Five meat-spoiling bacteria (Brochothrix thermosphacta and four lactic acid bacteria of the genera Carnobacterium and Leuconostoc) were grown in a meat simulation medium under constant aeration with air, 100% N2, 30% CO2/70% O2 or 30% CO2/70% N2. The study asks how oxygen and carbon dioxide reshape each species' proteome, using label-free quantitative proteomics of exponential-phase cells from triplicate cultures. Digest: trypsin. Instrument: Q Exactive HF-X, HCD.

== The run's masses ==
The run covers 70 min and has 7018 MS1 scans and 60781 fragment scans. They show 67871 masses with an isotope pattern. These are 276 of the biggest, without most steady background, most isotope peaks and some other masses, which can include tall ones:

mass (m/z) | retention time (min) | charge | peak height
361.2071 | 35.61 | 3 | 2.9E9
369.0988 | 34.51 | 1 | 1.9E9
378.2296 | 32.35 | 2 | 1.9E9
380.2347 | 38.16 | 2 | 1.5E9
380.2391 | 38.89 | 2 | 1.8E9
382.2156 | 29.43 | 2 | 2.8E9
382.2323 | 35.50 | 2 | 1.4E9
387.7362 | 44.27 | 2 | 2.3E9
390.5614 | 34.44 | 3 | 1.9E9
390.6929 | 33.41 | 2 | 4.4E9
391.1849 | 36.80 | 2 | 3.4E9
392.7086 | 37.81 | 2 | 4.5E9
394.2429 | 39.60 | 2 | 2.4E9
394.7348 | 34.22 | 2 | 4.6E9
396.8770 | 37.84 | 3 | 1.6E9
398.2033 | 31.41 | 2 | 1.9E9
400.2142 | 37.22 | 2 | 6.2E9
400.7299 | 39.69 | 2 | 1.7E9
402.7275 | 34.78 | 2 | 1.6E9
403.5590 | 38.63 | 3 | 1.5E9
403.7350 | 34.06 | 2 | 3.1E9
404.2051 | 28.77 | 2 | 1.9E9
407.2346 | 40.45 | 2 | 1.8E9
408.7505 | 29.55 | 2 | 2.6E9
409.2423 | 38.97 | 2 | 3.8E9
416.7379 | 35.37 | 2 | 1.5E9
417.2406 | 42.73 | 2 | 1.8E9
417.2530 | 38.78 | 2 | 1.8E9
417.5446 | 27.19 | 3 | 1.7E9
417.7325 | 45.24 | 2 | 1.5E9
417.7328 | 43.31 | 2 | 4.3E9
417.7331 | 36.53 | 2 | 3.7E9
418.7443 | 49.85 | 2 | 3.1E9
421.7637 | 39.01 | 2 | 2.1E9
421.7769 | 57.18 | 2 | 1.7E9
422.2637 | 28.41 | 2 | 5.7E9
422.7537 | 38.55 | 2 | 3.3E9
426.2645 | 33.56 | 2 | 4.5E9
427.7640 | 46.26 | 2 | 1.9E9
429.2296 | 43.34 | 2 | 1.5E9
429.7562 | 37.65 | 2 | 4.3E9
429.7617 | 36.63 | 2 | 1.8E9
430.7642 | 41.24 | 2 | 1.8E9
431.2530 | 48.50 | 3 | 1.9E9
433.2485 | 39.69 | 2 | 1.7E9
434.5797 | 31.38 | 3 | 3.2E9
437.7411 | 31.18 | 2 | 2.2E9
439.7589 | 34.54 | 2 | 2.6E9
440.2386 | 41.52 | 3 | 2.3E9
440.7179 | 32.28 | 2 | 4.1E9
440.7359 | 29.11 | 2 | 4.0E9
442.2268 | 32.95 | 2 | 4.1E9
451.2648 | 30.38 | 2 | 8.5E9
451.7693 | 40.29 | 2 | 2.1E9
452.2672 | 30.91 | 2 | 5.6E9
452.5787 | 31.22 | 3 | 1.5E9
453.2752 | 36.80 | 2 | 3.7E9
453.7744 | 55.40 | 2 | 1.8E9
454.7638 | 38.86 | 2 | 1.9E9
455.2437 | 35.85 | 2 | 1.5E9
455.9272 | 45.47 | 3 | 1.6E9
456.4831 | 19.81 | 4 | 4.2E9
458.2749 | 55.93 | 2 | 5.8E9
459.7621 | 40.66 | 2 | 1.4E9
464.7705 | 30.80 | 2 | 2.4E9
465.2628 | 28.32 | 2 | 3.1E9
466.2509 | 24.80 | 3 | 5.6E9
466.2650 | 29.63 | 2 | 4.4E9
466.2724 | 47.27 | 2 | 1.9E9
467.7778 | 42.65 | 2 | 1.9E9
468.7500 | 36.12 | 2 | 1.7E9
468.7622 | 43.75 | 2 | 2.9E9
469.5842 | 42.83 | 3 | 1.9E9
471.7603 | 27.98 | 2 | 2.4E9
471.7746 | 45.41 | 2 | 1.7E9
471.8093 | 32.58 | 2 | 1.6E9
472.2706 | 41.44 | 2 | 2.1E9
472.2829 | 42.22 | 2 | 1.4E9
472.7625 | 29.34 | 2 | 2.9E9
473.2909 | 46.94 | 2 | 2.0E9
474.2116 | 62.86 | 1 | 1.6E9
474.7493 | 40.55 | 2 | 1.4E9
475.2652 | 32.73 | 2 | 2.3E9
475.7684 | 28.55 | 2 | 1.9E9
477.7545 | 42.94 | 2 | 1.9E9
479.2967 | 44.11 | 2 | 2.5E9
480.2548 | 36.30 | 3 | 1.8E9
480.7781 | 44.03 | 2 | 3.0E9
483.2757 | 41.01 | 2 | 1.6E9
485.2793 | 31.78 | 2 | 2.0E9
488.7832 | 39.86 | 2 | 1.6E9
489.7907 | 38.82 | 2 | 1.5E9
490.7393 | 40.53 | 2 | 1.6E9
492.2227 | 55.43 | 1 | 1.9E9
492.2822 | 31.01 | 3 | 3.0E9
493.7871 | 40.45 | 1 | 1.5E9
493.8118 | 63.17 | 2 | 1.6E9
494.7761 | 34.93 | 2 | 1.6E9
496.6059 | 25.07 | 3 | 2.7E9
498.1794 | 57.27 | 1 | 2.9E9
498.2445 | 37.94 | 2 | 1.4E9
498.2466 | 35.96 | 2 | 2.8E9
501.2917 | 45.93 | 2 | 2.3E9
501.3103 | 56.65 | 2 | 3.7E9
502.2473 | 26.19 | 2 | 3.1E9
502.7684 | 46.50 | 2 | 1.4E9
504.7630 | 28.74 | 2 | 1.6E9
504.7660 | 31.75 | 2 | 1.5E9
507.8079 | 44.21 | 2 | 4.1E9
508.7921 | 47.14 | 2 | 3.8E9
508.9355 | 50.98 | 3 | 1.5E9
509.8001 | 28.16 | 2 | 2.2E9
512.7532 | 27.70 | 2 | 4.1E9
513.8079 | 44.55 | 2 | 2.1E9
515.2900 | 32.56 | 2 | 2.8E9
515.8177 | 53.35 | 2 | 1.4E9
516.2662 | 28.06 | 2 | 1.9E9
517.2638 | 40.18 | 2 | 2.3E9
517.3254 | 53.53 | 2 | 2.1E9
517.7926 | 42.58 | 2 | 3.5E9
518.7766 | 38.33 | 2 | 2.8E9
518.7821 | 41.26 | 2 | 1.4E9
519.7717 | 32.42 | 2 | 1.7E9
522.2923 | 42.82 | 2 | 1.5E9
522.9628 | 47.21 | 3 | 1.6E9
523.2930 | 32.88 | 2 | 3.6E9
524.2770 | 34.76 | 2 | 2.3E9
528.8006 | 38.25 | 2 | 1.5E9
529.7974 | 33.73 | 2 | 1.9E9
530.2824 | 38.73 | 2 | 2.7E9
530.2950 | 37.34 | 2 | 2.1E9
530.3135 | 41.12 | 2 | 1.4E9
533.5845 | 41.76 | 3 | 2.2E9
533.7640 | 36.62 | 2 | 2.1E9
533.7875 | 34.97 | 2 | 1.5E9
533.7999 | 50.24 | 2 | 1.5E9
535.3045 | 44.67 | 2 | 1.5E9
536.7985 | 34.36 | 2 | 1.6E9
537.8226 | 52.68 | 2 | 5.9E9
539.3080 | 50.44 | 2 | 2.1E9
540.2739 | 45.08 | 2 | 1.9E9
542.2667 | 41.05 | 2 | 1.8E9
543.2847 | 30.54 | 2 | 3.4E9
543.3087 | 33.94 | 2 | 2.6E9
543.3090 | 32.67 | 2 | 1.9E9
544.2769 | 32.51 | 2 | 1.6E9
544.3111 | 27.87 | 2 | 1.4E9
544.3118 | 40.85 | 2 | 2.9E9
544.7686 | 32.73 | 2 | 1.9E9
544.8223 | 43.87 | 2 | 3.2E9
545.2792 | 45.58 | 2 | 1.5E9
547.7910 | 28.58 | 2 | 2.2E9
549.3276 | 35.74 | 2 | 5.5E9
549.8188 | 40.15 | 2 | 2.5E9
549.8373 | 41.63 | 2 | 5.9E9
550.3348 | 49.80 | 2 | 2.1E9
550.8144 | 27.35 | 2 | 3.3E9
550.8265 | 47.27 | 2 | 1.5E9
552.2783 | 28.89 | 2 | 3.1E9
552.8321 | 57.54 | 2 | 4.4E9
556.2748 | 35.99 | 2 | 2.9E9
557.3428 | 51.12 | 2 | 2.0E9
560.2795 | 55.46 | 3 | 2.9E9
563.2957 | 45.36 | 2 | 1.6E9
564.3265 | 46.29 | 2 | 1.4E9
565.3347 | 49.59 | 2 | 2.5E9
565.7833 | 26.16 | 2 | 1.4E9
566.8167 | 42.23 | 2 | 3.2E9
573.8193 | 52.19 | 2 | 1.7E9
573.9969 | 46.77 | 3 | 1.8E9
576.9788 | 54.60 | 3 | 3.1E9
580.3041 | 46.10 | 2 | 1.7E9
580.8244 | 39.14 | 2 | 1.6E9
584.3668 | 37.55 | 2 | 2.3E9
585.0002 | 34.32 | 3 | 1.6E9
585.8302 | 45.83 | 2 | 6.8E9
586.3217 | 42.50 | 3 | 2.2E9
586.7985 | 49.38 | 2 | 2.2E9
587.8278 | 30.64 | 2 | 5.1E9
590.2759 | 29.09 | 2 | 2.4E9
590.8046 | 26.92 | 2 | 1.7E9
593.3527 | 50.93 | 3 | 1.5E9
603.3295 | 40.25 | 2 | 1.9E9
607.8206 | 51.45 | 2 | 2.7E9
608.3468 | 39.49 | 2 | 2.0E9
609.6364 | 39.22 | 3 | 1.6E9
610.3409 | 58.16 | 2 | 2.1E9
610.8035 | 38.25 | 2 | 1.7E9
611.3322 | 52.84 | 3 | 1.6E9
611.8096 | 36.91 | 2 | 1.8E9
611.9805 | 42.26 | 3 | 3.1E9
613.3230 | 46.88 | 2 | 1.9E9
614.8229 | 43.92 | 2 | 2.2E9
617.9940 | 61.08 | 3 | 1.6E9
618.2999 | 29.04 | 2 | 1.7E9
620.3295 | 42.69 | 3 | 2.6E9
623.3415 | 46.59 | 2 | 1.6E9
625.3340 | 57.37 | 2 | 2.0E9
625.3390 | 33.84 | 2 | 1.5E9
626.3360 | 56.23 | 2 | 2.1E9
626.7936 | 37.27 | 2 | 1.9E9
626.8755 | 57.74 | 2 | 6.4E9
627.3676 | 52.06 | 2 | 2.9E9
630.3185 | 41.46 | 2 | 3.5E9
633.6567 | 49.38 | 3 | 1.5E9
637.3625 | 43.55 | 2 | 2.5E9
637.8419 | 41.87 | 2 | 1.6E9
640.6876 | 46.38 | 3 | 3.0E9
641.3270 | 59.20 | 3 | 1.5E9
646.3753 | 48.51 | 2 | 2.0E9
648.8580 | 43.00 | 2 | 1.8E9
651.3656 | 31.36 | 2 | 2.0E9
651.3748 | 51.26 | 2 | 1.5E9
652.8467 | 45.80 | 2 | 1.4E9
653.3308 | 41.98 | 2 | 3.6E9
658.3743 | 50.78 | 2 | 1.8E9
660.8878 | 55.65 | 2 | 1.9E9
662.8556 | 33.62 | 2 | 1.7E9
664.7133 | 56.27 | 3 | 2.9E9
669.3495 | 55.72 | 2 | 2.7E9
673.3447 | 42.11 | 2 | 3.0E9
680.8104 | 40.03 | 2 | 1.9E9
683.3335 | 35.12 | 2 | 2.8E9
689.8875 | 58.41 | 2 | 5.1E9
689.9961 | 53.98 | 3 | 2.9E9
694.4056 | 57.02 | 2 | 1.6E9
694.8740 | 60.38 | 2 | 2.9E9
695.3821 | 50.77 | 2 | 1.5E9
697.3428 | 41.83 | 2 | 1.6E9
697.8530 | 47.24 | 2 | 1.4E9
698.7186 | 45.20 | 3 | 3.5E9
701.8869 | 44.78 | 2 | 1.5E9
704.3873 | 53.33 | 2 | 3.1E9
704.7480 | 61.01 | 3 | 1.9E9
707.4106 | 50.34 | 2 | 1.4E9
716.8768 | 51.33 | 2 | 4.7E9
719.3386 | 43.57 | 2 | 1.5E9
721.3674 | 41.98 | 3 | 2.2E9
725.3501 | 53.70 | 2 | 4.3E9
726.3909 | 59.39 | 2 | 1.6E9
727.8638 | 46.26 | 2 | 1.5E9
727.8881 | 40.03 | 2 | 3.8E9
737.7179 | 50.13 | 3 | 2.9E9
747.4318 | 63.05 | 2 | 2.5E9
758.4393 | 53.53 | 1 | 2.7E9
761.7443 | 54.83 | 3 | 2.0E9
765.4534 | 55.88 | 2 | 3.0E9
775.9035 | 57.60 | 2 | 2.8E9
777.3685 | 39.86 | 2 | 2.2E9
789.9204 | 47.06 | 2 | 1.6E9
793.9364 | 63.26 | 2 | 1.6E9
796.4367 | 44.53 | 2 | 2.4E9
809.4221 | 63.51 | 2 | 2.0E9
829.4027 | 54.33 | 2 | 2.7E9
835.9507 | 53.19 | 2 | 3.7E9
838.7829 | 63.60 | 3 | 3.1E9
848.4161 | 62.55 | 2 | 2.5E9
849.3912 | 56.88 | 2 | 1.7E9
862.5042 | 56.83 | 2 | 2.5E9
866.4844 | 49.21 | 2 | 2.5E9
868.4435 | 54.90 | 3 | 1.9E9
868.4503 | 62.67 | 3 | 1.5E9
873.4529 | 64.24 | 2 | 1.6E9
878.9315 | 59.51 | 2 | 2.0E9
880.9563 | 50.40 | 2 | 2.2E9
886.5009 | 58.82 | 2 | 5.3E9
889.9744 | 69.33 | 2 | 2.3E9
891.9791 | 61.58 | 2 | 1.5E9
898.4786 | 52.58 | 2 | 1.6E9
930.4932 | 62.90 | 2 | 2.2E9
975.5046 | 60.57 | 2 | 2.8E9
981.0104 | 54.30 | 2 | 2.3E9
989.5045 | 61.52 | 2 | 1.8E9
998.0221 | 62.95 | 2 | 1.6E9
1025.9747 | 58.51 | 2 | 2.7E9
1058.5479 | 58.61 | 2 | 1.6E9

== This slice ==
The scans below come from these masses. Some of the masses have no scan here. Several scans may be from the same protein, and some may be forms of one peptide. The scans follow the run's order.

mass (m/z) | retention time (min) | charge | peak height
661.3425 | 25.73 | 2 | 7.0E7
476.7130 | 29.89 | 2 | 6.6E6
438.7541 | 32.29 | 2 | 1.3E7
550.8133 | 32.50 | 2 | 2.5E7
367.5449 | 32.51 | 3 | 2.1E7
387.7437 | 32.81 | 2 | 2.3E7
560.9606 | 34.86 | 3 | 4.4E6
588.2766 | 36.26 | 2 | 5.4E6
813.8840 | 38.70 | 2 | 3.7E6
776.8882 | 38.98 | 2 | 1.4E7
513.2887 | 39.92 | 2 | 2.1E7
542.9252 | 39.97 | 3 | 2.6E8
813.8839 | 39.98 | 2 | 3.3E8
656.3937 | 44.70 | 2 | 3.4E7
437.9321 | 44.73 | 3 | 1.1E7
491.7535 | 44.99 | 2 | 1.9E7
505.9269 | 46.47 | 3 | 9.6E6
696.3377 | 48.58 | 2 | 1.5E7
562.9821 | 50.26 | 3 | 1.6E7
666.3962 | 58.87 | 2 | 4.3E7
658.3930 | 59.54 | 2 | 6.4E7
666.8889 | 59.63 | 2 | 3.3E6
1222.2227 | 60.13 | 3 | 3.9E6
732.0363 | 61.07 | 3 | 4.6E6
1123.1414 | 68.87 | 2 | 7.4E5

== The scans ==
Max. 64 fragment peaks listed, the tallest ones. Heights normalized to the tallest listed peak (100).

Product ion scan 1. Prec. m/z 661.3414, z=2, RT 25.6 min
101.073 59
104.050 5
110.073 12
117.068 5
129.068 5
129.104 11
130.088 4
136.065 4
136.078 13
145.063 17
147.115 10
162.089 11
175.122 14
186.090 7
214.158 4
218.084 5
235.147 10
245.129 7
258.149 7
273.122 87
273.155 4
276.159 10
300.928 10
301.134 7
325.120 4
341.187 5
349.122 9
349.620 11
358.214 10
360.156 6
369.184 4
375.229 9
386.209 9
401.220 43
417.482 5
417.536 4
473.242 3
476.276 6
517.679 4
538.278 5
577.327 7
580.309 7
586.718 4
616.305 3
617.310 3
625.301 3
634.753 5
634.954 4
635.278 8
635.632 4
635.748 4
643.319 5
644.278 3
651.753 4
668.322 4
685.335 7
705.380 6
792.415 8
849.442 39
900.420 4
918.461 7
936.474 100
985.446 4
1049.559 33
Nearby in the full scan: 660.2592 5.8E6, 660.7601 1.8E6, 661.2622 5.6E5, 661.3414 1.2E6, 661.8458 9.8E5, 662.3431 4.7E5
Peak assignments: y1 +K at 147.115 | y2 +E at 276.159 | y3 +V at 375.229 | y4 +T at 476.276 | y5 +T at 577.327 | y6 +Q at 705.380 | y7 +S at 792.415 | y8 +G at 849.442 | y9 +S at 936.474 | y10 +I at 1049.559 | b2 +SG at 145.063 | b3 +Q at 273.122 | b4 +I at 386.209 | b5 +S at 473.242 | y1-H2O at 129.104 | y1-NH3 at 130.088 | y2-H2O at 258.149 | y9-H2O at 918.461 | y11-H2O²⁺ at 580.309 | b4-NH3 at 369.184 | a2 at 117.068 | a3 at 245.129 | a4 at 358.214 | int. GQ at 186.090 | int. SGSQ at 360.156 | immonium Q at 101.073
Candidate sequences:
#1 SGQISGSQTTVEK | 99%
Protein: DNA polymerase I (polA, A0AB35FX16)

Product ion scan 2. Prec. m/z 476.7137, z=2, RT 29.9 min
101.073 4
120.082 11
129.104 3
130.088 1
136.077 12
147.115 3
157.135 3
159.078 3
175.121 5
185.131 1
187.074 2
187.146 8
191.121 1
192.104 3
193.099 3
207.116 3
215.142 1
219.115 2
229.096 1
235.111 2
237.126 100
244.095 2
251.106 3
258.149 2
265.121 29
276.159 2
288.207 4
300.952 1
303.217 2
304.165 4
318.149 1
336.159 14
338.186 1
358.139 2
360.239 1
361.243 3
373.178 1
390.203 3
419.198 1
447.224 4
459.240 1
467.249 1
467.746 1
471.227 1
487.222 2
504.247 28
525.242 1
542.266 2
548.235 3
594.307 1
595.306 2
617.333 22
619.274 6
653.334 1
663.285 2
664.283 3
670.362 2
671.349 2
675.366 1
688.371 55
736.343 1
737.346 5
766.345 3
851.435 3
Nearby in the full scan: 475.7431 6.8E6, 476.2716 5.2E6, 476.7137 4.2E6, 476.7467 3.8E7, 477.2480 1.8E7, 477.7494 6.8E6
Peak assignments: y1 +R at 175.121 | y2 +E at 304.165 | y4 +ED at 548.235 | y5 +A at 619.274 | y6 +F at 766.345 | y7²⁺ +A at 419.198 | b2 +DA at 187.074 | a2 at 159.078 | immonium F at 120.082
Candidate sequences:
#1 DAFAEDER | 90%
Protein: Cell division protein FtsZ (ftsZ, A0AB35FYJ2)
Likely interfering peptide: TYALGGNEK [z=2] - y1 at 147.115 | b2 at 265.121 | y2 at 276.159 | b3 at 336.159 | y3 at 390.203 | y4 at 447.224 | y5 at 504.247 | y6 at 617.333 | y7 at 688.371 | y8 at 851.435

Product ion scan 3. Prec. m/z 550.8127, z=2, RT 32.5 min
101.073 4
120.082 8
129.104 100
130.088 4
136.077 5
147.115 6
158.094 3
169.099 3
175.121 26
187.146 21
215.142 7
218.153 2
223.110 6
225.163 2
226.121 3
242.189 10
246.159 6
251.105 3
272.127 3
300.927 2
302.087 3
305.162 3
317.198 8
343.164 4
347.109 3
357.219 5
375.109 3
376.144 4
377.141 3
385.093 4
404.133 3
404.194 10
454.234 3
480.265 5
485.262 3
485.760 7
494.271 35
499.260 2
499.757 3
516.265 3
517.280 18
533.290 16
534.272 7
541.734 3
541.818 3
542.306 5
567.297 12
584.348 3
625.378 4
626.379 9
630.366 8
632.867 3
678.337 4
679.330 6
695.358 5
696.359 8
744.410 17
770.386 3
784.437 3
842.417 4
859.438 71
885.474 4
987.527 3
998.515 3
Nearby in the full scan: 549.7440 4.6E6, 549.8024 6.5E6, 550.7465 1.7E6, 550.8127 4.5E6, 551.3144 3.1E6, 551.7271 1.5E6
Peak assignments: y1 +R at 175.121 | y3 +ND at 404.194 | y4 +I at 517.280 | y5 +L at 630.366 | y6 +N at 744.410 | y7 +D at 859.438 | y8 +K at 987.527 | y8²⁺ at 494.271 | b2 +LK at 242.189 | b3 +D at 357.219 | b5 +NL at 584.348 | y1-NH3 at 158.094 | y7-NH3 at 842.417 | y8-H2O²⁺ at 485.262 | y8-NH3²⁺ at 485.760 | b2-NH3 at 225.163 | b4-NH3 at 454.234 | parent-NH3²⁺ at 542.306 | int. DNL at 343.164
Candidate sequences:
#1 LKDNLINDR | 99%
Protein: DNA polymerase I (polA, A0AB35FX16)

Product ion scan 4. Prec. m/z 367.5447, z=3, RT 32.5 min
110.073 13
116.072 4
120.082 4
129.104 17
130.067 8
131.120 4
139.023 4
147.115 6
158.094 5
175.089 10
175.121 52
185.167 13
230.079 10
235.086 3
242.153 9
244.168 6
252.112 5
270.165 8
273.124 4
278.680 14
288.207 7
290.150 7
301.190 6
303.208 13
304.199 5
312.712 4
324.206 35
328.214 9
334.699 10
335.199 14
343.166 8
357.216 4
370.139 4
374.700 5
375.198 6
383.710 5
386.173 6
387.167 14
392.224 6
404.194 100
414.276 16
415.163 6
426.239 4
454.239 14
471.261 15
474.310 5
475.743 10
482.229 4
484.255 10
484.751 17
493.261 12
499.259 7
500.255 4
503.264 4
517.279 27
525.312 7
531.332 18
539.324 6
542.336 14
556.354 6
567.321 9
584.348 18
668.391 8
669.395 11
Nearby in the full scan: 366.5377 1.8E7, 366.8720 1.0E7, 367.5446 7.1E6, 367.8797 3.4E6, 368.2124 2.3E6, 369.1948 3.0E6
The same neutral mass as scan 3, in a different charge state and at about the same time. Recurring here: scan 3's b3, b5, y1, y3 and y4.
Peak assignments: y1 +R at 175.121 | y2 +D at 290.150 | y3 +N at 404.194 | y4 +I at 517.279 | b3 +LKD at 357.216 | b4 +N at 471.261 | b5 +L at 584.348 | y1-NH3 at 158.094 | y2-NH3 at 273.124 | y3-NH3 at 387.167 | y4-NH3 at 500.255 | b4-NH3 at 454.239 | b5-NH3 at 567.321 | a5 at 556.354 | int. DNL at 343.166
Candidate sequences:
#1 LKDNLINDR | 98%
Protein: DNA polymerase I (polA, A0AB35FX16)

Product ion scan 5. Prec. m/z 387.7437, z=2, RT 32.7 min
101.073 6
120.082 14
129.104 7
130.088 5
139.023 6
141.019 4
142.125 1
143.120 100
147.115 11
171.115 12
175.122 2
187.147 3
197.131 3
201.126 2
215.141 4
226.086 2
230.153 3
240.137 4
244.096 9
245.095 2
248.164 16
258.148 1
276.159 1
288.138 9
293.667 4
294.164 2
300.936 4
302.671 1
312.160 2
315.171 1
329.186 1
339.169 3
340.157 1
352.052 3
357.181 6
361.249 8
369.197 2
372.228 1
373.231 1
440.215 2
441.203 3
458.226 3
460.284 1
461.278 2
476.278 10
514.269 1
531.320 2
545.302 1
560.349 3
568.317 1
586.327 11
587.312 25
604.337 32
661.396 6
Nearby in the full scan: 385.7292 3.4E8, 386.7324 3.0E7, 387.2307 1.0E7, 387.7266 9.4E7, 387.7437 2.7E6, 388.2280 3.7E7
Peak assignments: y1 +K at 147.115 | y2 +T at 248.164 | y4 +NV at 461.278 | y5 +V at 560.349 | y6 +T at 661.396 | b2 +IT at 215.141 | y1-H2O at 129.104 | y1-NH3 at 130.088 | y2-H2O at 230.153 | b2-H2O at 197.131 | a2 at 187.147
Candidate sequences:
#1 ITVNVTK | 90%
Protein: DNA polymerase I (polA, A0AB35FX16)

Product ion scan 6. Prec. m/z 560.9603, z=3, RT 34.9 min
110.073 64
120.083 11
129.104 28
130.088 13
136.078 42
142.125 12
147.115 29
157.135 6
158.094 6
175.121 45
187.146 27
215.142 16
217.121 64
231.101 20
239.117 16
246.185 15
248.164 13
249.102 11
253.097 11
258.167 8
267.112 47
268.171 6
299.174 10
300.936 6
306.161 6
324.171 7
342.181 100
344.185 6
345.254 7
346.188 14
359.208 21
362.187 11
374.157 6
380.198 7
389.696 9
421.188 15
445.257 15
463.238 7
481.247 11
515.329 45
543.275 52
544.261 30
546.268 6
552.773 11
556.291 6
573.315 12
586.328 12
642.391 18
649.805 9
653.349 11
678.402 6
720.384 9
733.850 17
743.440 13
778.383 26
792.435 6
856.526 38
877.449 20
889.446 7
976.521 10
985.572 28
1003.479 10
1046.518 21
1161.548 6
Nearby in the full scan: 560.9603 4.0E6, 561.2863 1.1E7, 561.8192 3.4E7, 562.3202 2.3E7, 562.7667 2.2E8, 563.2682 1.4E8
Peak assignments: y1 +K at 147.115 | y2 +T at 248.164 | y5 +PGI at 515.329 | y5²⁺ at 258.167 | y7 +NY at 792.435 | b6 at 586.328 | b10 at 1003.479 | y1-H2O at 129.104 | y1-NH3 at 130.088 | y8-H2O at 889.446 | immonium Y at 136.078
Candidate sequences:
#1 KALTGDTSDNYPGITK | 90%
Protein: DNA polymerase I (polA, A0AB35FX16)
Likely interfering peptide: HELTPAEVVK [z=2] - y2 at 246.185 | b2 at 267.112 | y3 at 345.254 | b3 at 380.198 | b4 at 481.247 | y6 at 642.391 | y7 at 743.440 | b7 at 778.383 | y8 at 856.526 | b8 at 877.449 | b9 at 976.521 | y9 at 985.572

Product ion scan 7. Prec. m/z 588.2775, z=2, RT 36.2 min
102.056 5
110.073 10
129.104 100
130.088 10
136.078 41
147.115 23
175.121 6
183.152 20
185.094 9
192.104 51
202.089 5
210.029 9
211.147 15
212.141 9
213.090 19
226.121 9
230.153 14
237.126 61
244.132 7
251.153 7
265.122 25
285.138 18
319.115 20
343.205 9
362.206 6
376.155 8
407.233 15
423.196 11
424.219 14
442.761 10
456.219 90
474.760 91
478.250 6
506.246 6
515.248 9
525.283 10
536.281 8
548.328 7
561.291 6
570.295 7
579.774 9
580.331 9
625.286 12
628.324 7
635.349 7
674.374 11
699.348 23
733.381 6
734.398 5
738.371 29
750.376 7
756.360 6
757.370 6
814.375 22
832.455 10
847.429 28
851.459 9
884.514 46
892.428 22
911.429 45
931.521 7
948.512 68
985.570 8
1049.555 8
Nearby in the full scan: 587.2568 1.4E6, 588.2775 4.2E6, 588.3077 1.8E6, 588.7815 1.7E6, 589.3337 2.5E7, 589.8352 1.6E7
Peak assignments: y1 +K at 147.115 | y3 +M[Oxidation]E at 423.196 | y4 +I at 536.281 | y5 +Y at 699.348 | y6 +D at 814.375 | y7 +P at 911.429 | y7²⁺ at 456.219 | b2 +YT at 265.122 | y1-H2O at 129.104 | y1-NH3 at 130.088 | y5-CH4SO at 635.349 | y6-CH4SO at 750.376 | y7-CH4SO at 847.429 | y7-CH4SO²⁺ at 424.219 | a2 at 237.126 | int. PDY at 376.155 | immonium E at 102.056 | immonium Y at 136.078
Candidate sequences:
#1 YTPDYIM[Oxidation]EK | 99%
Protein: DNA polymerase I (polA, A0AB35FX16)

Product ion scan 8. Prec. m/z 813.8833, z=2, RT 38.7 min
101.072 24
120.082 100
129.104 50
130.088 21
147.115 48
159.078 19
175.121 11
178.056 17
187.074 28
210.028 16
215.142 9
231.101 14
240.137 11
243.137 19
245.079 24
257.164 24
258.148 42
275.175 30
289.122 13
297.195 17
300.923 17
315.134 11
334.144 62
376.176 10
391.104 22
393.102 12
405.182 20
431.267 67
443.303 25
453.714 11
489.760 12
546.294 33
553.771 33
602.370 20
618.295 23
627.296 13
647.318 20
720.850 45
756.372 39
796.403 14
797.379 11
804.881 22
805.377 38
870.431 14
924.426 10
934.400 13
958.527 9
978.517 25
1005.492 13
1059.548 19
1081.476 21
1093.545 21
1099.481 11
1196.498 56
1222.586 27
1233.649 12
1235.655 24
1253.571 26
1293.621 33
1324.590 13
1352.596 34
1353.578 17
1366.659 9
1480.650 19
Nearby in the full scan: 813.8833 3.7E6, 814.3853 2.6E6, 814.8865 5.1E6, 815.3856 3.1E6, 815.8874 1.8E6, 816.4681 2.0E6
Relative to scan 2, this peptide measures about 674.34 Da heavier. Shared peaks include that scan's b2. Moved by the same mass, divided by the ion's charge: scan 2's y2 to 978.517 (y8 here), y4 to 1222.586 (y10 here), y5 to 1293.621 (y11 here), y7²⁺ to 756.372 (y13²⁺ here).
Peak assignments: y1 +K at 147.115 | y2 +Q at 275.175 | y4 +GV at 431.267 | y5 +D at 546.294 | y8 +ERF at 978.517 | y8²⁺ at 489.760 | y9 +D at 1093.545 | y10 +E at 1222.586 | y11 +A at 1293.621 | y11²⁺ at 647.318 | y12²⁺ +F at 720.850 | y13²⁺ +A at 756.372 | b2 +DA at 187.074 | b3 +F at 334.144 | b4 +A at 405.182 | b8 at 934.400 | b9 +F at 1081.476 | b10 +D at 1196.498 | b12 +GV at 1352.596 | b13 +Q at 1480.650 | y1-H2O at 129.104 | y1-NH3 at 130.088 | y2-H2O at 257.164 | y2-NH3 at 258.148 | a2 at 159.078 | a12 at 1324.590 | parent-H2O²⁺ at 804.881 | parent-NH3²⁺ at 805.377 | int. ED at 245.079 | immonium Q at 101.072 | immonium F at 120.082
Candidate sequences:
#1 DAFAEDERFDGVQK | 98%
Protein: Cell division protein FtsZ (ftsZ, A0AB35FYJ2)

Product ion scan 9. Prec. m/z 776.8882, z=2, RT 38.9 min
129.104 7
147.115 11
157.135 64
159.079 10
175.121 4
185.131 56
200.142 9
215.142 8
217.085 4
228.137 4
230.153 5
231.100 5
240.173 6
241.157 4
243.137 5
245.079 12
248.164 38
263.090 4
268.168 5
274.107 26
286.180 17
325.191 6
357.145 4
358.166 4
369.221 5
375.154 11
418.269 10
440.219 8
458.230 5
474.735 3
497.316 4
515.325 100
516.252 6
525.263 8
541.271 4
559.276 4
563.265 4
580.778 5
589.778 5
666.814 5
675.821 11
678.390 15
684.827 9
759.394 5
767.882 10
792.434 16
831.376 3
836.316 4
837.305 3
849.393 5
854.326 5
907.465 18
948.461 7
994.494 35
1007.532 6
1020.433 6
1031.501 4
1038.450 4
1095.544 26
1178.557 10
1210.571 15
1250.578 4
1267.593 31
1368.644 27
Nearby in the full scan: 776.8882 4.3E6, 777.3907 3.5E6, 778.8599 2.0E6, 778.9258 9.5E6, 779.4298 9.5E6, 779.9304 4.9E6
Compared with scan 6, the neutral mass is about 128.10 Da lighter. The peaks in common include scan 6's y1, y2, y5 and y7. Moved by the same mass: scan 6's b6 to 458.230 (b5 here).
Peak assignments: y1 +K at 147.115 | y2 +T at 248.164 | y4 +GI at 418.269 | y5 +P at 515.325 | y6 +Y at 678.390 | y7 +N at 792.434 | y8 +D at 907.465 | y9 +S at 994.494 | y10 +T at 1095.544 | y11 +D at 1210.571 | y12 +G at 1267.593 | y13 +T at 1368.644 | y13²⁺ at 684.827 | b2 +AL at 185.131 | b3 +T at 286.180 | b5 +GD at 458.230 | b6 +T at 559.276 | b10 at 1038.450 | y1-H2O at 129.104 | y2-H2O at 230.153 | y5-H2O at 497.316 | y12-NH3 at 1250.578 | y13-H2O²⁺ at 675.821 | b3-H2O at 268.168 | b4-H2O at 325.191 | b5-H2O at 440.219 | b6-H2O at 541.271 | b10-H2O at 1020.433 | a2 at 157.135 | parent-H2O²⁺ at 767.882 | int. TG at 159.079 | int. LT at 215.142 | int. DT at 217.085 | int. TGD at 274.107 | int. PGIT at 369.221 | int. TGDT at 375.154
Candidate sequences:
#1 ALTGDTSDNYPGITK | 99%
Protein: DNA polymerase I (polA, A0AB35FX16)

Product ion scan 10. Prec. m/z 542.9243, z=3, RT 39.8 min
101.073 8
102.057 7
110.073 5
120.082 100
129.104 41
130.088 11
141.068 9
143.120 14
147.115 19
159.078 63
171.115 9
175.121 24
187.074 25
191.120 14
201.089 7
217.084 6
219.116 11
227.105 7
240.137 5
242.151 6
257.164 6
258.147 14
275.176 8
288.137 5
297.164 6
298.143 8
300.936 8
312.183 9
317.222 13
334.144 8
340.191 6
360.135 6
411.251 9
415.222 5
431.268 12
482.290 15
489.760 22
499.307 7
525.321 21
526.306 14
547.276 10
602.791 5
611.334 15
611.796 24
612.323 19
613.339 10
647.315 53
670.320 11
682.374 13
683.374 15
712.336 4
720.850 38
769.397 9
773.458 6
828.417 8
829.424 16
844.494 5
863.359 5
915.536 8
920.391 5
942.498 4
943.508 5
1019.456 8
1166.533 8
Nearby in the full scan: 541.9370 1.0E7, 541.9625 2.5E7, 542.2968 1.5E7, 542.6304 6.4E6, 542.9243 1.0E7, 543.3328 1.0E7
The same neutral mass as scan 8, at another charge. Shared peaks include that scan's b2, b3, y1, y2, y4, y8²⁺, y11²⁺ and y12²⁺.
Peak assignments: y1 +K at 147.115 | y2 +Q at 275.176 | y4 +GV at 431.268 | y8²⁺ at 489.760 | y9²⁺ +D at 547.276 | y10²⁺ +E at 611.796 | y11²⁺ +A at 647.315 | y12²⁺ +F at 720.850 | b2 +DA at 187.074 | b3 +F at 334.144 | y1-H2O at 129.104 | y1-NH3 at 130.088 | y2-H2O at 257.164 | y2-NH3 at 258.147 | y10-H2O²⁺ at 602.791 | y12-NH3²⁺ at 712.336 | a2 at 159.078 | int. AF-CO at 191.120 | int. AE at 201.089 | int. AF at 219.116 | immonium Q at 101.073 | immonium E at 102.057 | immonium F at 120.082
Candidate sequences:
#1 DAFAEDERFDGVQK | 99%
Protein: Cell division protein FtsZ (ftsZ, A0AB35FYJ2)
Likely interfering peptide: KLLENDDLAEAVHR [z=3] - y1 at 175.121 | y2 at 312.183 | y3 at 411.251 | y4 at 482.290 | y5 at 611.334 | y6 at 682.374 | b7 at 828.417

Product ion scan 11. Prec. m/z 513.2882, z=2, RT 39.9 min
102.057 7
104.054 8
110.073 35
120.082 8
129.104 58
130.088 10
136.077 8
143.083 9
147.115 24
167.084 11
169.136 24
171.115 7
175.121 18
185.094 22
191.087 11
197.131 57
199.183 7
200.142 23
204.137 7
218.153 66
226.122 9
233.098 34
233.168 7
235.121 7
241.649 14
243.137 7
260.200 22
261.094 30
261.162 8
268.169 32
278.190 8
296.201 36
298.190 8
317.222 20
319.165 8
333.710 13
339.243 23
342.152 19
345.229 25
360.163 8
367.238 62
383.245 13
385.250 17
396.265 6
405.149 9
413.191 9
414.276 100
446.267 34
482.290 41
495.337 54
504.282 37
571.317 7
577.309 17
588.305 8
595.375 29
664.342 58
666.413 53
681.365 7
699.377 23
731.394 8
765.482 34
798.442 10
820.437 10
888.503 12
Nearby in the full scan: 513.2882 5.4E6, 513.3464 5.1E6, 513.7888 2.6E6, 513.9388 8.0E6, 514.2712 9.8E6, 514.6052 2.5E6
Peak assignments: y1 +R at 175.121 | y3 +GL at 345.229 | y4 +H at 482.290 | y4²⁺ at 241.649 | y5 +L at 595.375 | y5²⁺ at 298.190 | y6 +A at 666.413 | y6²⁺ at 333.710 | y7 +V at 765.482 | y7²⁺ at 383.245 | b2 +EM at 261.094 | b3 +V at 360.163 | b3-H2O at 342.152 | b4-H2O at 413.191 | a1 at 102.057 | a2 at 233.098 | parent-H2O²⁺ at 504.282 | immonium M at 104.054 | immonium H at 110.073
Candidate sequences:
#1 EMVALHGLR | 99%
Protein: DNA polymerase I (polA, A0AB35FX16)

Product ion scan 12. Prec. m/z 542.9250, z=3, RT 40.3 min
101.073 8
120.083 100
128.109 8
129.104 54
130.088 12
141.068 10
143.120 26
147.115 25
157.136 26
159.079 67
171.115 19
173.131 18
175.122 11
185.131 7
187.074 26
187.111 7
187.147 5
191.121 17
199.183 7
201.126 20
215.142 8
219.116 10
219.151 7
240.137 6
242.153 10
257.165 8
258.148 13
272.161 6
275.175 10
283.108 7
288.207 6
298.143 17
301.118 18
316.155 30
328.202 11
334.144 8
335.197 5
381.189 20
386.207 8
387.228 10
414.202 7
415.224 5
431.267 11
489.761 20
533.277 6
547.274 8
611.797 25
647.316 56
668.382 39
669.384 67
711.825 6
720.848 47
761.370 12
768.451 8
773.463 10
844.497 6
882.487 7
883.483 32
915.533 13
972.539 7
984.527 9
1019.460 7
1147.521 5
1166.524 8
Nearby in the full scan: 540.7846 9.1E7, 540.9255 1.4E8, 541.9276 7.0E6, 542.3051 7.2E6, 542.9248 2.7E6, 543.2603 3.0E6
Same neutral mass as scan 8, at another charge, but 2 min later. Shared peaks include scan 8's b2, b3, y1, y2, y4, y8²⁺, y11²⁺ and y12²⁺.
Peak assignments: y1 +K at 147.115 | y2 +Q at 275.175 | y4 +GV at 431.267 | y8²⁺ at 489.761 | y9²⁺ +D at 547.274 | y10²⁺ +E at 611.797 | y11²⁺ +A at 647.316 | y12²⁺ +F at 720.848 | b2 +DA at 187.074 | b3 +F at 334.144 | y1-H2O at 129.104 | y1-NH3 at 130.088 | y2-H2O at 257.165 | y2-NH3 at 258.148 | a2 at 159.079 | immonium Q at 101.073 | immonium F at 120.083
Candidate sequences:
#1 DAFAEDERFDGVQK | 99%
Protein: Cell division protein FtsZ (ftsZ, A0AB35FYJ2)

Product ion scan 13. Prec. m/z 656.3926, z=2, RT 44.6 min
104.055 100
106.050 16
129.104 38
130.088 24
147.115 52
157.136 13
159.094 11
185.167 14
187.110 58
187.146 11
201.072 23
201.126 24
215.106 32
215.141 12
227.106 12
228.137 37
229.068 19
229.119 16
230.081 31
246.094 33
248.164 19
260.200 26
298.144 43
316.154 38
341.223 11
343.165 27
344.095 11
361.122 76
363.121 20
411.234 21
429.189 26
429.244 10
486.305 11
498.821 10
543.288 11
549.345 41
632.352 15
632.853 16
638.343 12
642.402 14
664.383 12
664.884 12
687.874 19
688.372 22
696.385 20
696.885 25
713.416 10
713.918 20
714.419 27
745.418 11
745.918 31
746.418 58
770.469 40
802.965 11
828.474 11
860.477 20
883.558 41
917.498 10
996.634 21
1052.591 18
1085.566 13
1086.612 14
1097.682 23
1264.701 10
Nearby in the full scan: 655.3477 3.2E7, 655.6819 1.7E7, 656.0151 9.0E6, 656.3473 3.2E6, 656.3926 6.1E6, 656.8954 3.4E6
Peak assignments: y1 +K at 147.115 | y2 +L at 260.200 | y5 +RPE at 642.402 | y6 +Q at 770.469 | y8 +LL at 996.634 | y8²⁺ at 498.821 | y9 +T at 1097.682 | y9²⁺ at 549.345 | b2 +DV at 215.106 | b3 +T at 316.154 | b4 +L at 429.244 | b9 at 1052.591 | y1-H2O at 129.104 | y1-NH3 at 130.088 | b3-H2O at 298.144 | b4-H2O at 411.234 | a2 at 187.110
Candidate sequences:
#1 DVTLLQRPELK | 99%
Protein: DNA polymerase I (polA, A0AB35FX16)

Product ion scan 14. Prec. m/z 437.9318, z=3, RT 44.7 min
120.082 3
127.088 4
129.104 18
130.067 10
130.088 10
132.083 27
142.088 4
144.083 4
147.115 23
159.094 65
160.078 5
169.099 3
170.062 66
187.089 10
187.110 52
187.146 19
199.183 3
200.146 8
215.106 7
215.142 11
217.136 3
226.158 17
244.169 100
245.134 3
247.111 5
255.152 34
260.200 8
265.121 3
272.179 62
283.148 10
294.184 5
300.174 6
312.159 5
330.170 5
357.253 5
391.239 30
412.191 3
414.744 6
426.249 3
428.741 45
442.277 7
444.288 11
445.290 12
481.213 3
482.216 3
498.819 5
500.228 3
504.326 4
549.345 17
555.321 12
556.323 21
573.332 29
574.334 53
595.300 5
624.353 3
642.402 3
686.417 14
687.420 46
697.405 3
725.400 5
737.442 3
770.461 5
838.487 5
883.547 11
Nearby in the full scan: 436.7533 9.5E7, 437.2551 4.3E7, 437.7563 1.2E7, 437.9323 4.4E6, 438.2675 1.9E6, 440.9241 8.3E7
Same neutral mass as scan 13, at another charge and at about the same time. Shared peaks include scan 13's b2, y1, y2, y5, y6, y8²⁺ and y9²⁺.
Peak assignments: y1 +K at 147.115 | y2 +L at 260.200 | y5 +RPE at 642.402 | y6 +Q at 770.461 | y7 +L at 883.547 | y7²⁺ at 442.277 | y8²⁺ +L at 498.819 | y9²⁺ +T at 549.345 | b2 +DV at 215.106 | y1-H2O at 129.104 | y1-NH3 at 130.088 | b10-H2O²⁺ at 574.334 | a2 at 187.110
Candidate sequences:
#1 DVTLLQRPELK | 99%
Protein: DNA polymerase I (polA, A0AB35FX16)
Likely interfering peptide: WIESLPK [z=2] - y2 at 244.169 | b2 at 300.174 | y3 at 357.253 | y4 at 444.288 | y5 at 573.332 | y6 at 686.417

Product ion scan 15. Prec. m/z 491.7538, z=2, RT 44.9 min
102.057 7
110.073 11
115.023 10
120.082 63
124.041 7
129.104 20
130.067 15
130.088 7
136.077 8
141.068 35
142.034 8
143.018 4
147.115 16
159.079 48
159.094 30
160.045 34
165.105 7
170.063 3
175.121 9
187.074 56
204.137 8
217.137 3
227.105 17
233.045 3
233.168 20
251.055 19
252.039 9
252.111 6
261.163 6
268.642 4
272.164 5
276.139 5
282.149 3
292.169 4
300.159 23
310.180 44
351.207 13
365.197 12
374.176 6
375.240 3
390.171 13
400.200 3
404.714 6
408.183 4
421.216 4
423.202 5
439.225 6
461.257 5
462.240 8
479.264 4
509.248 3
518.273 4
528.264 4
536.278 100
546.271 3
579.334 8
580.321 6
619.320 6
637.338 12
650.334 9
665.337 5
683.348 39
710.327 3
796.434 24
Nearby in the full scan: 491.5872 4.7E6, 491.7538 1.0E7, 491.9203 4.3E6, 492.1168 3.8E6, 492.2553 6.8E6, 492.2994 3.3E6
Peak assignments: y1 +K at 147.115 | y2 +Y at 310.180 | y3 +E at 439.225 | y4 +P at 536.278 | y4²⁺ at 268.642 | y5 +F at 683.348 | y6 +L at 796.434 | b2 +GE at 187.074 | b3 +L at 300.159 | y1-H2O at 129.104 | y1-NH3 at 130.088 | y2-H2O at 292.169 | y3-H2O at 421.216 | y4-H2O at 518.273 | y5-H2O at 665.337 | b3-H2O at 282.149 | a2 at 159.079 | a3 at 272.164 | int. PE at 227.105 | int. LF-CO at 233.168 | int. LF at 261.163 | int. FPE at 374.176 | int. PEY at 390.171 | immonium E at 102.057 | immonium F at 120.082 | immonium Y at 136.077
Candidate sequences:
#1 GELFPEYK | 99%
Protein: DNA polymerase I (polA, A0AB35FX16)
Likely interfering peptide: INHLGDWGTQFGK [z=3] - y2 at 204.137 | y3 at 351.207 | b3 at 365.197 | y4 at 479.264 | y6 at 637.338 | b6 at 650.334

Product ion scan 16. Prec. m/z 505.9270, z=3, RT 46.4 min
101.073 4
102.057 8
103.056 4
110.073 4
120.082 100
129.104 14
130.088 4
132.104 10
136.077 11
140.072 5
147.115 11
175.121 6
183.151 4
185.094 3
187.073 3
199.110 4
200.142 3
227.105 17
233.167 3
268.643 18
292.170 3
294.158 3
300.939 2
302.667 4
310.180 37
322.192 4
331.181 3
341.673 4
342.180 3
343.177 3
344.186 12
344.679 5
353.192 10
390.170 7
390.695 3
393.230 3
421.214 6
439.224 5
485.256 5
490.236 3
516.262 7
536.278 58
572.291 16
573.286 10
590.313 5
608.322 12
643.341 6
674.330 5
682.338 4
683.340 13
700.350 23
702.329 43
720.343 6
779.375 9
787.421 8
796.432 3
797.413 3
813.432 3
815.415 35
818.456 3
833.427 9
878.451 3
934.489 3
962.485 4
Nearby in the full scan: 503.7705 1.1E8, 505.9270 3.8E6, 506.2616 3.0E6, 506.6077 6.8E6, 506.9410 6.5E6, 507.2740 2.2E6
Against scan 15, the neutral mass is about 533.27 Da heavier. Shared peaks include that scan's y1, y2, y3, y4, y4²⁺ and y6. Shifted by that mass: scan 15's b2 to 720.343 (b6 here), b3 to 833.427 (b7 here).
Peak assignments: y1 +K at 147.115 | y2 +Y at 310.180 | y3 +E at 439.224 | y4 +P at 536.278 | y4²⁺ at 268.643 | y5²⁺ +F at 342.180 | y6 +L at 796.432 | y10²⁺ at 643.341 | b6 at 720.343 | b7 +L at 833.427 | y1-H2O at 129.104 | y1-NH3 at 130.088 | y2-H2O at 292.170 | y3-H2O at 421.214 | b4-H2O at 516.262 | b5-H2O at 573.286 | b6-H2O at 702.329 | b7-H2O at 815.415 | b8-H2O at 962.485 | a1 at 102.057 | int. GE at 187.073 | int. PE-CO at 199.110 | int. PE at 227.105 | int. RGE at 343.177 | int. PEY at 390.170 | immonium F at 120.082 | immonium Y at 136.077
Candidate sequences:
#1 ETFRGELFPEYK | 99%
Protein: DNA polymerase I (polA, A0AB35FX16)
Likely interfering peptide: GVHVNTPIQSYFR [z=3] - y1 at 175.121 | b3 at 294.158 | y2 at 322.192 | b4 at 393.230 | y3 at 485.256 | y4 at 572.291 | b6 at 608.322 | y5 at 700.350 | y6 at 813.432

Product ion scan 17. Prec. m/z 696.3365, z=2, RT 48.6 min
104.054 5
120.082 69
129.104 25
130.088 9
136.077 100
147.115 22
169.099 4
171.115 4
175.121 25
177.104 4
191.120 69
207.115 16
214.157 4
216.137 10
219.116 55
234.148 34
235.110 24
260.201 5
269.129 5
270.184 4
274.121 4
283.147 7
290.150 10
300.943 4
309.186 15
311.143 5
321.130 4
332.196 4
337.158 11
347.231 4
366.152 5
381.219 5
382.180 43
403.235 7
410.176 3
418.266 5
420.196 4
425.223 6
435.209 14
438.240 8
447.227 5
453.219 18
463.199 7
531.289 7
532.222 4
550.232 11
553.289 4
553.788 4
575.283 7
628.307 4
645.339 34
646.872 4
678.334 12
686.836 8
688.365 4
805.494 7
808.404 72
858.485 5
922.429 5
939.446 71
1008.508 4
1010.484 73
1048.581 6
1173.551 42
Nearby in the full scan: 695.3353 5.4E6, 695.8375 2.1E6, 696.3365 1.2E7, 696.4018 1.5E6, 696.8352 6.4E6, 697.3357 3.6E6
Peak assignments: y1 +R at 175.121 | y2 +D at 290.150 | y3 +L at 403.235 | y5 +NQ at 645.339 | y6 +Y at 808.404 | y7 +M at 939.446 | y8 +A at 1010.484 | y9 +Y at 1173.551 | b2 +AF at 219.116 | b3 +Y at 382.180 | b4 +A at 453.219 | y5-NH3 at 628.307 | y7-NH3 at 922.429 | b4-H2O at 435.209 | a2 at 191.120 | a4 at 425.223 | int. YA-CO at 207.115 | int. YA at 235.110 | int. FY-CO at 283.147 | int. FY at 311.143 | int. YAM at 366.152 | immonium M at 104.054 | immonium F at 120.082 | immonium Y at 136.077
Candidate sequences:
#1 AFYAMYNQLDR | 99%
Protein: DNA polymerase I (polA, A0AB35FX16)

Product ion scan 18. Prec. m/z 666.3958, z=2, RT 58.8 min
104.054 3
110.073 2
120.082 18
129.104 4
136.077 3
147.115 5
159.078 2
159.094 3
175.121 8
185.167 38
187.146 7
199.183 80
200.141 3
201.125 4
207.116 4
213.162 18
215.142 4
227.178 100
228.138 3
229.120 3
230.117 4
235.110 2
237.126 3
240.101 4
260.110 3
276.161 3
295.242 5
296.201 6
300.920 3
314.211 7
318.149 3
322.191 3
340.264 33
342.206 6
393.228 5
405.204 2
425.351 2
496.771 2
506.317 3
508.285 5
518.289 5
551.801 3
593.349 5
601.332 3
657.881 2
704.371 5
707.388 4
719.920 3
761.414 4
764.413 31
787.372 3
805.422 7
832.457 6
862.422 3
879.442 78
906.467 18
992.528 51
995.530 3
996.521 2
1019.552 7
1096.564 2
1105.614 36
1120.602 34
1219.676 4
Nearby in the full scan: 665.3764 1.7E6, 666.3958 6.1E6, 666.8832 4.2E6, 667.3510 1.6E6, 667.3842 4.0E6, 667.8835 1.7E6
Peak assignments: y1 +R at 175.121 | y2 +F at 322.191 | y3 +A at 393.228 | y4 +L at 506.317 | y5 +S at 593.349 | y6 +N at 707.388 | y7 +G at 764.413 | y8 +D at 879.442 | y9 +I at 992.528 | y9²⁺ at 496.771 | y10 +L at 1105.614 | b2 +LL at 227.178 | b3 +L at 340.264 | y8-NH3 at 862.422 | a2 at 199.183 | parent-NH3²⁺ at 657.881 | int. SL at 201.125 | int. ID at 229.120 | int. LID at 342.206 | immonium F at 120.082
Candidate sequences:
#1 LLLIDGNSLAFR | 99%
Protein: DNA polymerase I (polA, A0AB35FX16)
Likely interfering peptide: IVTLTTWLEEK [z=2] - y1 at 147.115 | b2 at 213.162 | y2 at 276.161 | b3 at 314.211 | y3 at 405.204 | y4 at 518.289 | y5 at 704.371 | y6 at 805.422 | y7 at 906.467 | y8 at 1019.552 | y9 at 1120.602 | y10 at 1219.676

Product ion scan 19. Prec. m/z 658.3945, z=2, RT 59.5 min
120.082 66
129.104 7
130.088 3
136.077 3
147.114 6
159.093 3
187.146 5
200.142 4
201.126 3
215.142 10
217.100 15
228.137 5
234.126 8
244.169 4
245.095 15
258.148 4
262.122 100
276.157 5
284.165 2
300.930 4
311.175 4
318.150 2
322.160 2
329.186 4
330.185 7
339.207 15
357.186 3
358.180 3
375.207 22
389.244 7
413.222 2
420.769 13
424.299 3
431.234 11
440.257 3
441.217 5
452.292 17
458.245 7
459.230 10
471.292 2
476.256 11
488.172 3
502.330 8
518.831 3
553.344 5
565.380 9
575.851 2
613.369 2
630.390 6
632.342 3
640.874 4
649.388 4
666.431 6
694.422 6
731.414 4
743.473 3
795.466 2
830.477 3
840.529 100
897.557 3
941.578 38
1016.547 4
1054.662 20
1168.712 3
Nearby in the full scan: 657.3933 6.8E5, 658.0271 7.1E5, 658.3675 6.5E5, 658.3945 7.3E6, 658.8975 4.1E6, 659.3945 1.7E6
Peak assignments: y1 +K at 147.114 | y2 +E at 276.157 | y3 +I at 389.244 | y4 +I at 502.330 | y5 +Q at 630.390 | y6 +L at 743.473 | y7 +P at 840.529 | y7²⁺ at 420.769 | y8 +T at 941.578 | y8²⁺ at 471.292 | y9 +L at 1054.662 | y10 +N at 1168.712 | b2 +FN at 262.122 | b3 +L at 375.207 | b4 +T at 476.256 | y1-H2O at 129.104 | y1-NH3 at 130.088 | y2-H2O at 258.148 | y5-NH3 at 613.369 | y9-H2O²⁺ at 518.831 | y10-H2O²⁺ at 575.851 | b2-NH3 at 245.095 | b3-NH3 at 358.180 | b4-H2O at 458.245 | b4-NH3 at 459.230 | a2 at 234.126 | parent-H2O²⁺ at 649.388 | int. LT-CO at 187.146 | int. NL-CO at 200.142 | int. LT at 215.142 | int. NL at 228.137 | int. NLT-H2O at 311.175 | int. NLT at 329.186 | int. PLQ at 339.207 | int. TPLQ at 440.257 | int. PLQI at 452.292 | int. PLQII at 565.380 | int. PLQIIE at 694.422 | immonium F at 120.082
Candidate sequences:
#1 FNLTPLQIIEK | 99%
Protein: DNA polymerase I (polA, A0AB35FX16)

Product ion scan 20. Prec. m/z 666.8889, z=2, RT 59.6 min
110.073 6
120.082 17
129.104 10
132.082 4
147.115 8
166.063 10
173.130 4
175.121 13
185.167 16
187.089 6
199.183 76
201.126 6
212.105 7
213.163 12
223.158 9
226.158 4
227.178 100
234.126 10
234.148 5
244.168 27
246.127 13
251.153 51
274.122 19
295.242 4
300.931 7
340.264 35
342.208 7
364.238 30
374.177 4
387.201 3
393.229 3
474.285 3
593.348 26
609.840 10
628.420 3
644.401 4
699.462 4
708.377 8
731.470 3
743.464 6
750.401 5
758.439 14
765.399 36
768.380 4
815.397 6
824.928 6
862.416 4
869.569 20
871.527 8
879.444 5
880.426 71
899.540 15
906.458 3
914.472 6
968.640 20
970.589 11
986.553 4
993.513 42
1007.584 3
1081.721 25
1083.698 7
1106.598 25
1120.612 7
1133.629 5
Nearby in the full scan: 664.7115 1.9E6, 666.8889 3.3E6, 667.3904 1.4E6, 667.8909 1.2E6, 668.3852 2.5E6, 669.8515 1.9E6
Against scan 18, the neutral mass is about 0.99 Da heavier. Recurring here: that scan's b2, b3, y1, y3 and y5. Moved by the same mass: scan 18's y6 to 708.377, y7 to 765.399, y8 to 880.426, y9 to 993.513, y10 to 1106.598.
Peak assignments: y1 +R at 175.121 | y3 +AF at 393.229 | y5 +SL at 593.348 | y6 +N[Deamidated] at 708.377 | y7 +G at 765.399 | y8 +D at 880.426 | y9 +I at 993.513 | y10 +L at 1106.598 | b2 +LL at 227.178 | b3 +L at 340.264 | y8-H2O at 862.416 | a2 at 199.183 | int. SL-CO at 173.130 | int. SL at 201.126 | int. LID at 342.208 | immonium F at 120.082
Candidate sequences:
#1 LLLIDGN[Deamidated]SLAFR | 99%
Protein: DNA polymerase I (polA, A0AB35FX16)

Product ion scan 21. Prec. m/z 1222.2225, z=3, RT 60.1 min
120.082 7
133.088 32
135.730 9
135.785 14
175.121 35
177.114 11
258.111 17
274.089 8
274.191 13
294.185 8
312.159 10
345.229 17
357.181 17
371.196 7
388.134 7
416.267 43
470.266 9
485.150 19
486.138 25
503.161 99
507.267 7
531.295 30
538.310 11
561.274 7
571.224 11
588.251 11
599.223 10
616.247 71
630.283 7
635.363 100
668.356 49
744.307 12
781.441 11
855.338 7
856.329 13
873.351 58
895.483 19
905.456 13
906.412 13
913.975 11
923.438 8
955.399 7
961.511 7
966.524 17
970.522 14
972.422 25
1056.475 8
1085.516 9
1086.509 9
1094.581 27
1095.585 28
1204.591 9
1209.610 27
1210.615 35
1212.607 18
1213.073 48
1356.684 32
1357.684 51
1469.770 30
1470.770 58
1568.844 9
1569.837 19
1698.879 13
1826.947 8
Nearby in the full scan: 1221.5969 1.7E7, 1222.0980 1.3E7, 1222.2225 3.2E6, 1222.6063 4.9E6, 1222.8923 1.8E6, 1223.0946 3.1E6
Peak assignments: y2 +FK at 294.185 | y4 +PF at 538.310 | y5 +P at 635.363 | y18²⁺ at 1056.475 | b5 at 561.274 | b8 +FNT at 923.438 | b8-NH3 at 906.412 | immonium F at 120.082
Candidate sequences:
#1 QAFDVFNTPTSNETPVDFSNNDDDTEQPPFFK with an M+1 precursor | 55%
Protein: Cell division protein FtsZ (ftsZ, A0AB35FYJ2), if the peptide is right

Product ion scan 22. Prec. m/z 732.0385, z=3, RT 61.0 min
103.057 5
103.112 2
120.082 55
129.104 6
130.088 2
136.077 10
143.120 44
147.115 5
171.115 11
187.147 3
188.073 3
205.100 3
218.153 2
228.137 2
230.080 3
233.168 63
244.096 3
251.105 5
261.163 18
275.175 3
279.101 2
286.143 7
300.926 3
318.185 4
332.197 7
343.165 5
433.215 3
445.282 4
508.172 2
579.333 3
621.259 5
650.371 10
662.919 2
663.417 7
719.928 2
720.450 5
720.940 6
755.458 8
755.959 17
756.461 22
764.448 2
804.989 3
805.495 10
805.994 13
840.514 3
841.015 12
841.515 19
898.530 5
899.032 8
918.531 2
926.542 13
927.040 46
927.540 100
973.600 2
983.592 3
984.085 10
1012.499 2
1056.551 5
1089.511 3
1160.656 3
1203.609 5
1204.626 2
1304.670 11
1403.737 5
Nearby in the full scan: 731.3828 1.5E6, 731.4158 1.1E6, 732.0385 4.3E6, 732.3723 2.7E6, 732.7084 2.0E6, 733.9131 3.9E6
Peak assignments: y1 +K at 147.115 | y8 at 1056.551 | y10 +TF at 1304.670 | y11 +V at 1403.737 | y16²⁺ at 1012.499 | b2 +GI at 171.115 | b3 +D at 286.143 | y1-H2O at 129.104 | y1-NH3 at 130.088 | a2 at 143.120 | int. DNL at 343.165 | int. DYDN at 508.172 | immonium F at 120.082 | immonium Y at 136.077
Candidate sequences:
#1 GIDYDNLVTFYENLDFKK | 90%
Protein: DNA polymerase I (polA, A0AB35FX16)

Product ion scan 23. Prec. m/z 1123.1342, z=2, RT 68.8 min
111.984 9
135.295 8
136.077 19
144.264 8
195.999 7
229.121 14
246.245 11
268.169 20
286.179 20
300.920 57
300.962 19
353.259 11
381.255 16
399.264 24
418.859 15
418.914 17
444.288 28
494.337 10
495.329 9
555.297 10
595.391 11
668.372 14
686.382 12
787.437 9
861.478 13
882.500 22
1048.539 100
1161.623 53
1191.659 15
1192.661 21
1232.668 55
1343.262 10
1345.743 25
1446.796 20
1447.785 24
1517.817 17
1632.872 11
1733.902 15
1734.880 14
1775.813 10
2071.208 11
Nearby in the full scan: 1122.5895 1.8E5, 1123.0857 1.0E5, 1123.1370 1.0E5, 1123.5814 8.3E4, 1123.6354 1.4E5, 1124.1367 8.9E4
Peak assignments: y8 at 1048.539 | y9 +L at 1161.623 | y10 +A at 1232.668 | y11 +L at 1345.743 | y12 +T at 1446.796 | y13 +A at 1517.817 | y14 +D at 1632.872 | y15 +T at 1733.902 | b3 +LAT at 286.179 | b4 +I at 399.264 | b3-H2O at 268.169 | b4-H2O at 381.255 | b5-H2O at 494.337 | b6-H2O at 595.391 | b9-H2O at 882.500 | immonium Y at 136.077
Candidate sequences:
#1 LATILTDATLALPLEEIEYR | 99%
Protein: DNA polymerase I (polA, A0AB35FX16)

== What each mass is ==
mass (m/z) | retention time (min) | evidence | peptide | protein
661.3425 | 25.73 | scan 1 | SGQISGSQTTVEK | polA
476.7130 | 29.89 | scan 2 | DAFAEDER | ftsZ
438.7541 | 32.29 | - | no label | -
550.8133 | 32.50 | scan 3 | LKDNLINDR | polA
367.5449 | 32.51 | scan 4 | LKDNLINDR | polA
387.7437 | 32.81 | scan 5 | ITVNVTK | polA
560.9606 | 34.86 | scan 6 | KALTGDTSDNYPGITK | polA
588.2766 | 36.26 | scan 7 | YTPDYIM[Oxidation]EK | polA
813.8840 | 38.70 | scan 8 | DAFAEDERFDGVQK | ftsZ
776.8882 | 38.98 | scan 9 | ALTGDTSDNYPGITK | polA
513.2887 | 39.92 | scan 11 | EMVALHGLR | polA
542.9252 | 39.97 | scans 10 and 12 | DAFAEDERFDGVQK | ftsZ
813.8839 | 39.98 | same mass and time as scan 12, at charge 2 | DAFAEDERFDGVQK | ftsZ
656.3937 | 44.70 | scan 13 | DVTLLQRPELK | polA
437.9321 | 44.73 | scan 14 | DVTLLQRPELK | polA
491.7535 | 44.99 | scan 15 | GELFPEYK | polA
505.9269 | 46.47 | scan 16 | ETFRGELFPEYK | polA
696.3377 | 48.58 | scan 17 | AFYAMYNQLDR | polA
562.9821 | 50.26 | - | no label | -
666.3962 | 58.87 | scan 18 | LLLIDGNSLAFR | polA
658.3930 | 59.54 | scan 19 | FNLTPLQIIEK | polA
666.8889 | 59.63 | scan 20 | LLLIDGN[Deamidated]SLAFR | polA
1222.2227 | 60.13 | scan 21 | QAFDVFNTPTSNETPVDFSNNDDDTEQPPFFK with an M+1 precursor (uncertain) | ftsZ, if the peptide is right
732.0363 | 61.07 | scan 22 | GIDYDNLVTFYENLDFKK | polA
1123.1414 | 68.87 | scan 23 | LATILTDATLALPLEEIEYR | polA

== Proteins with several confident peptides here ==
- Scans 1, 3, 4, 5, 6, 7, 9, 11, 13, 14, 15, 16, 17, 18, 19, 20, 22 and 23: 15 peptides of DNA polymerase I (polA, A0AB35FX16). These scans cover residues 5-27, 69-80, 99-107, 151-157, 166-201, 232-240, 249-286, 297-309 and 364-374 of its 893 residues.
- Scans 2, 8, 10 and 12: 2 peptides of Cell division protein FtsZ (ftsZ, A0AB35FYJ2). These scans cover residues 387-400 of its 434 residues. Scan 21 may belong here too.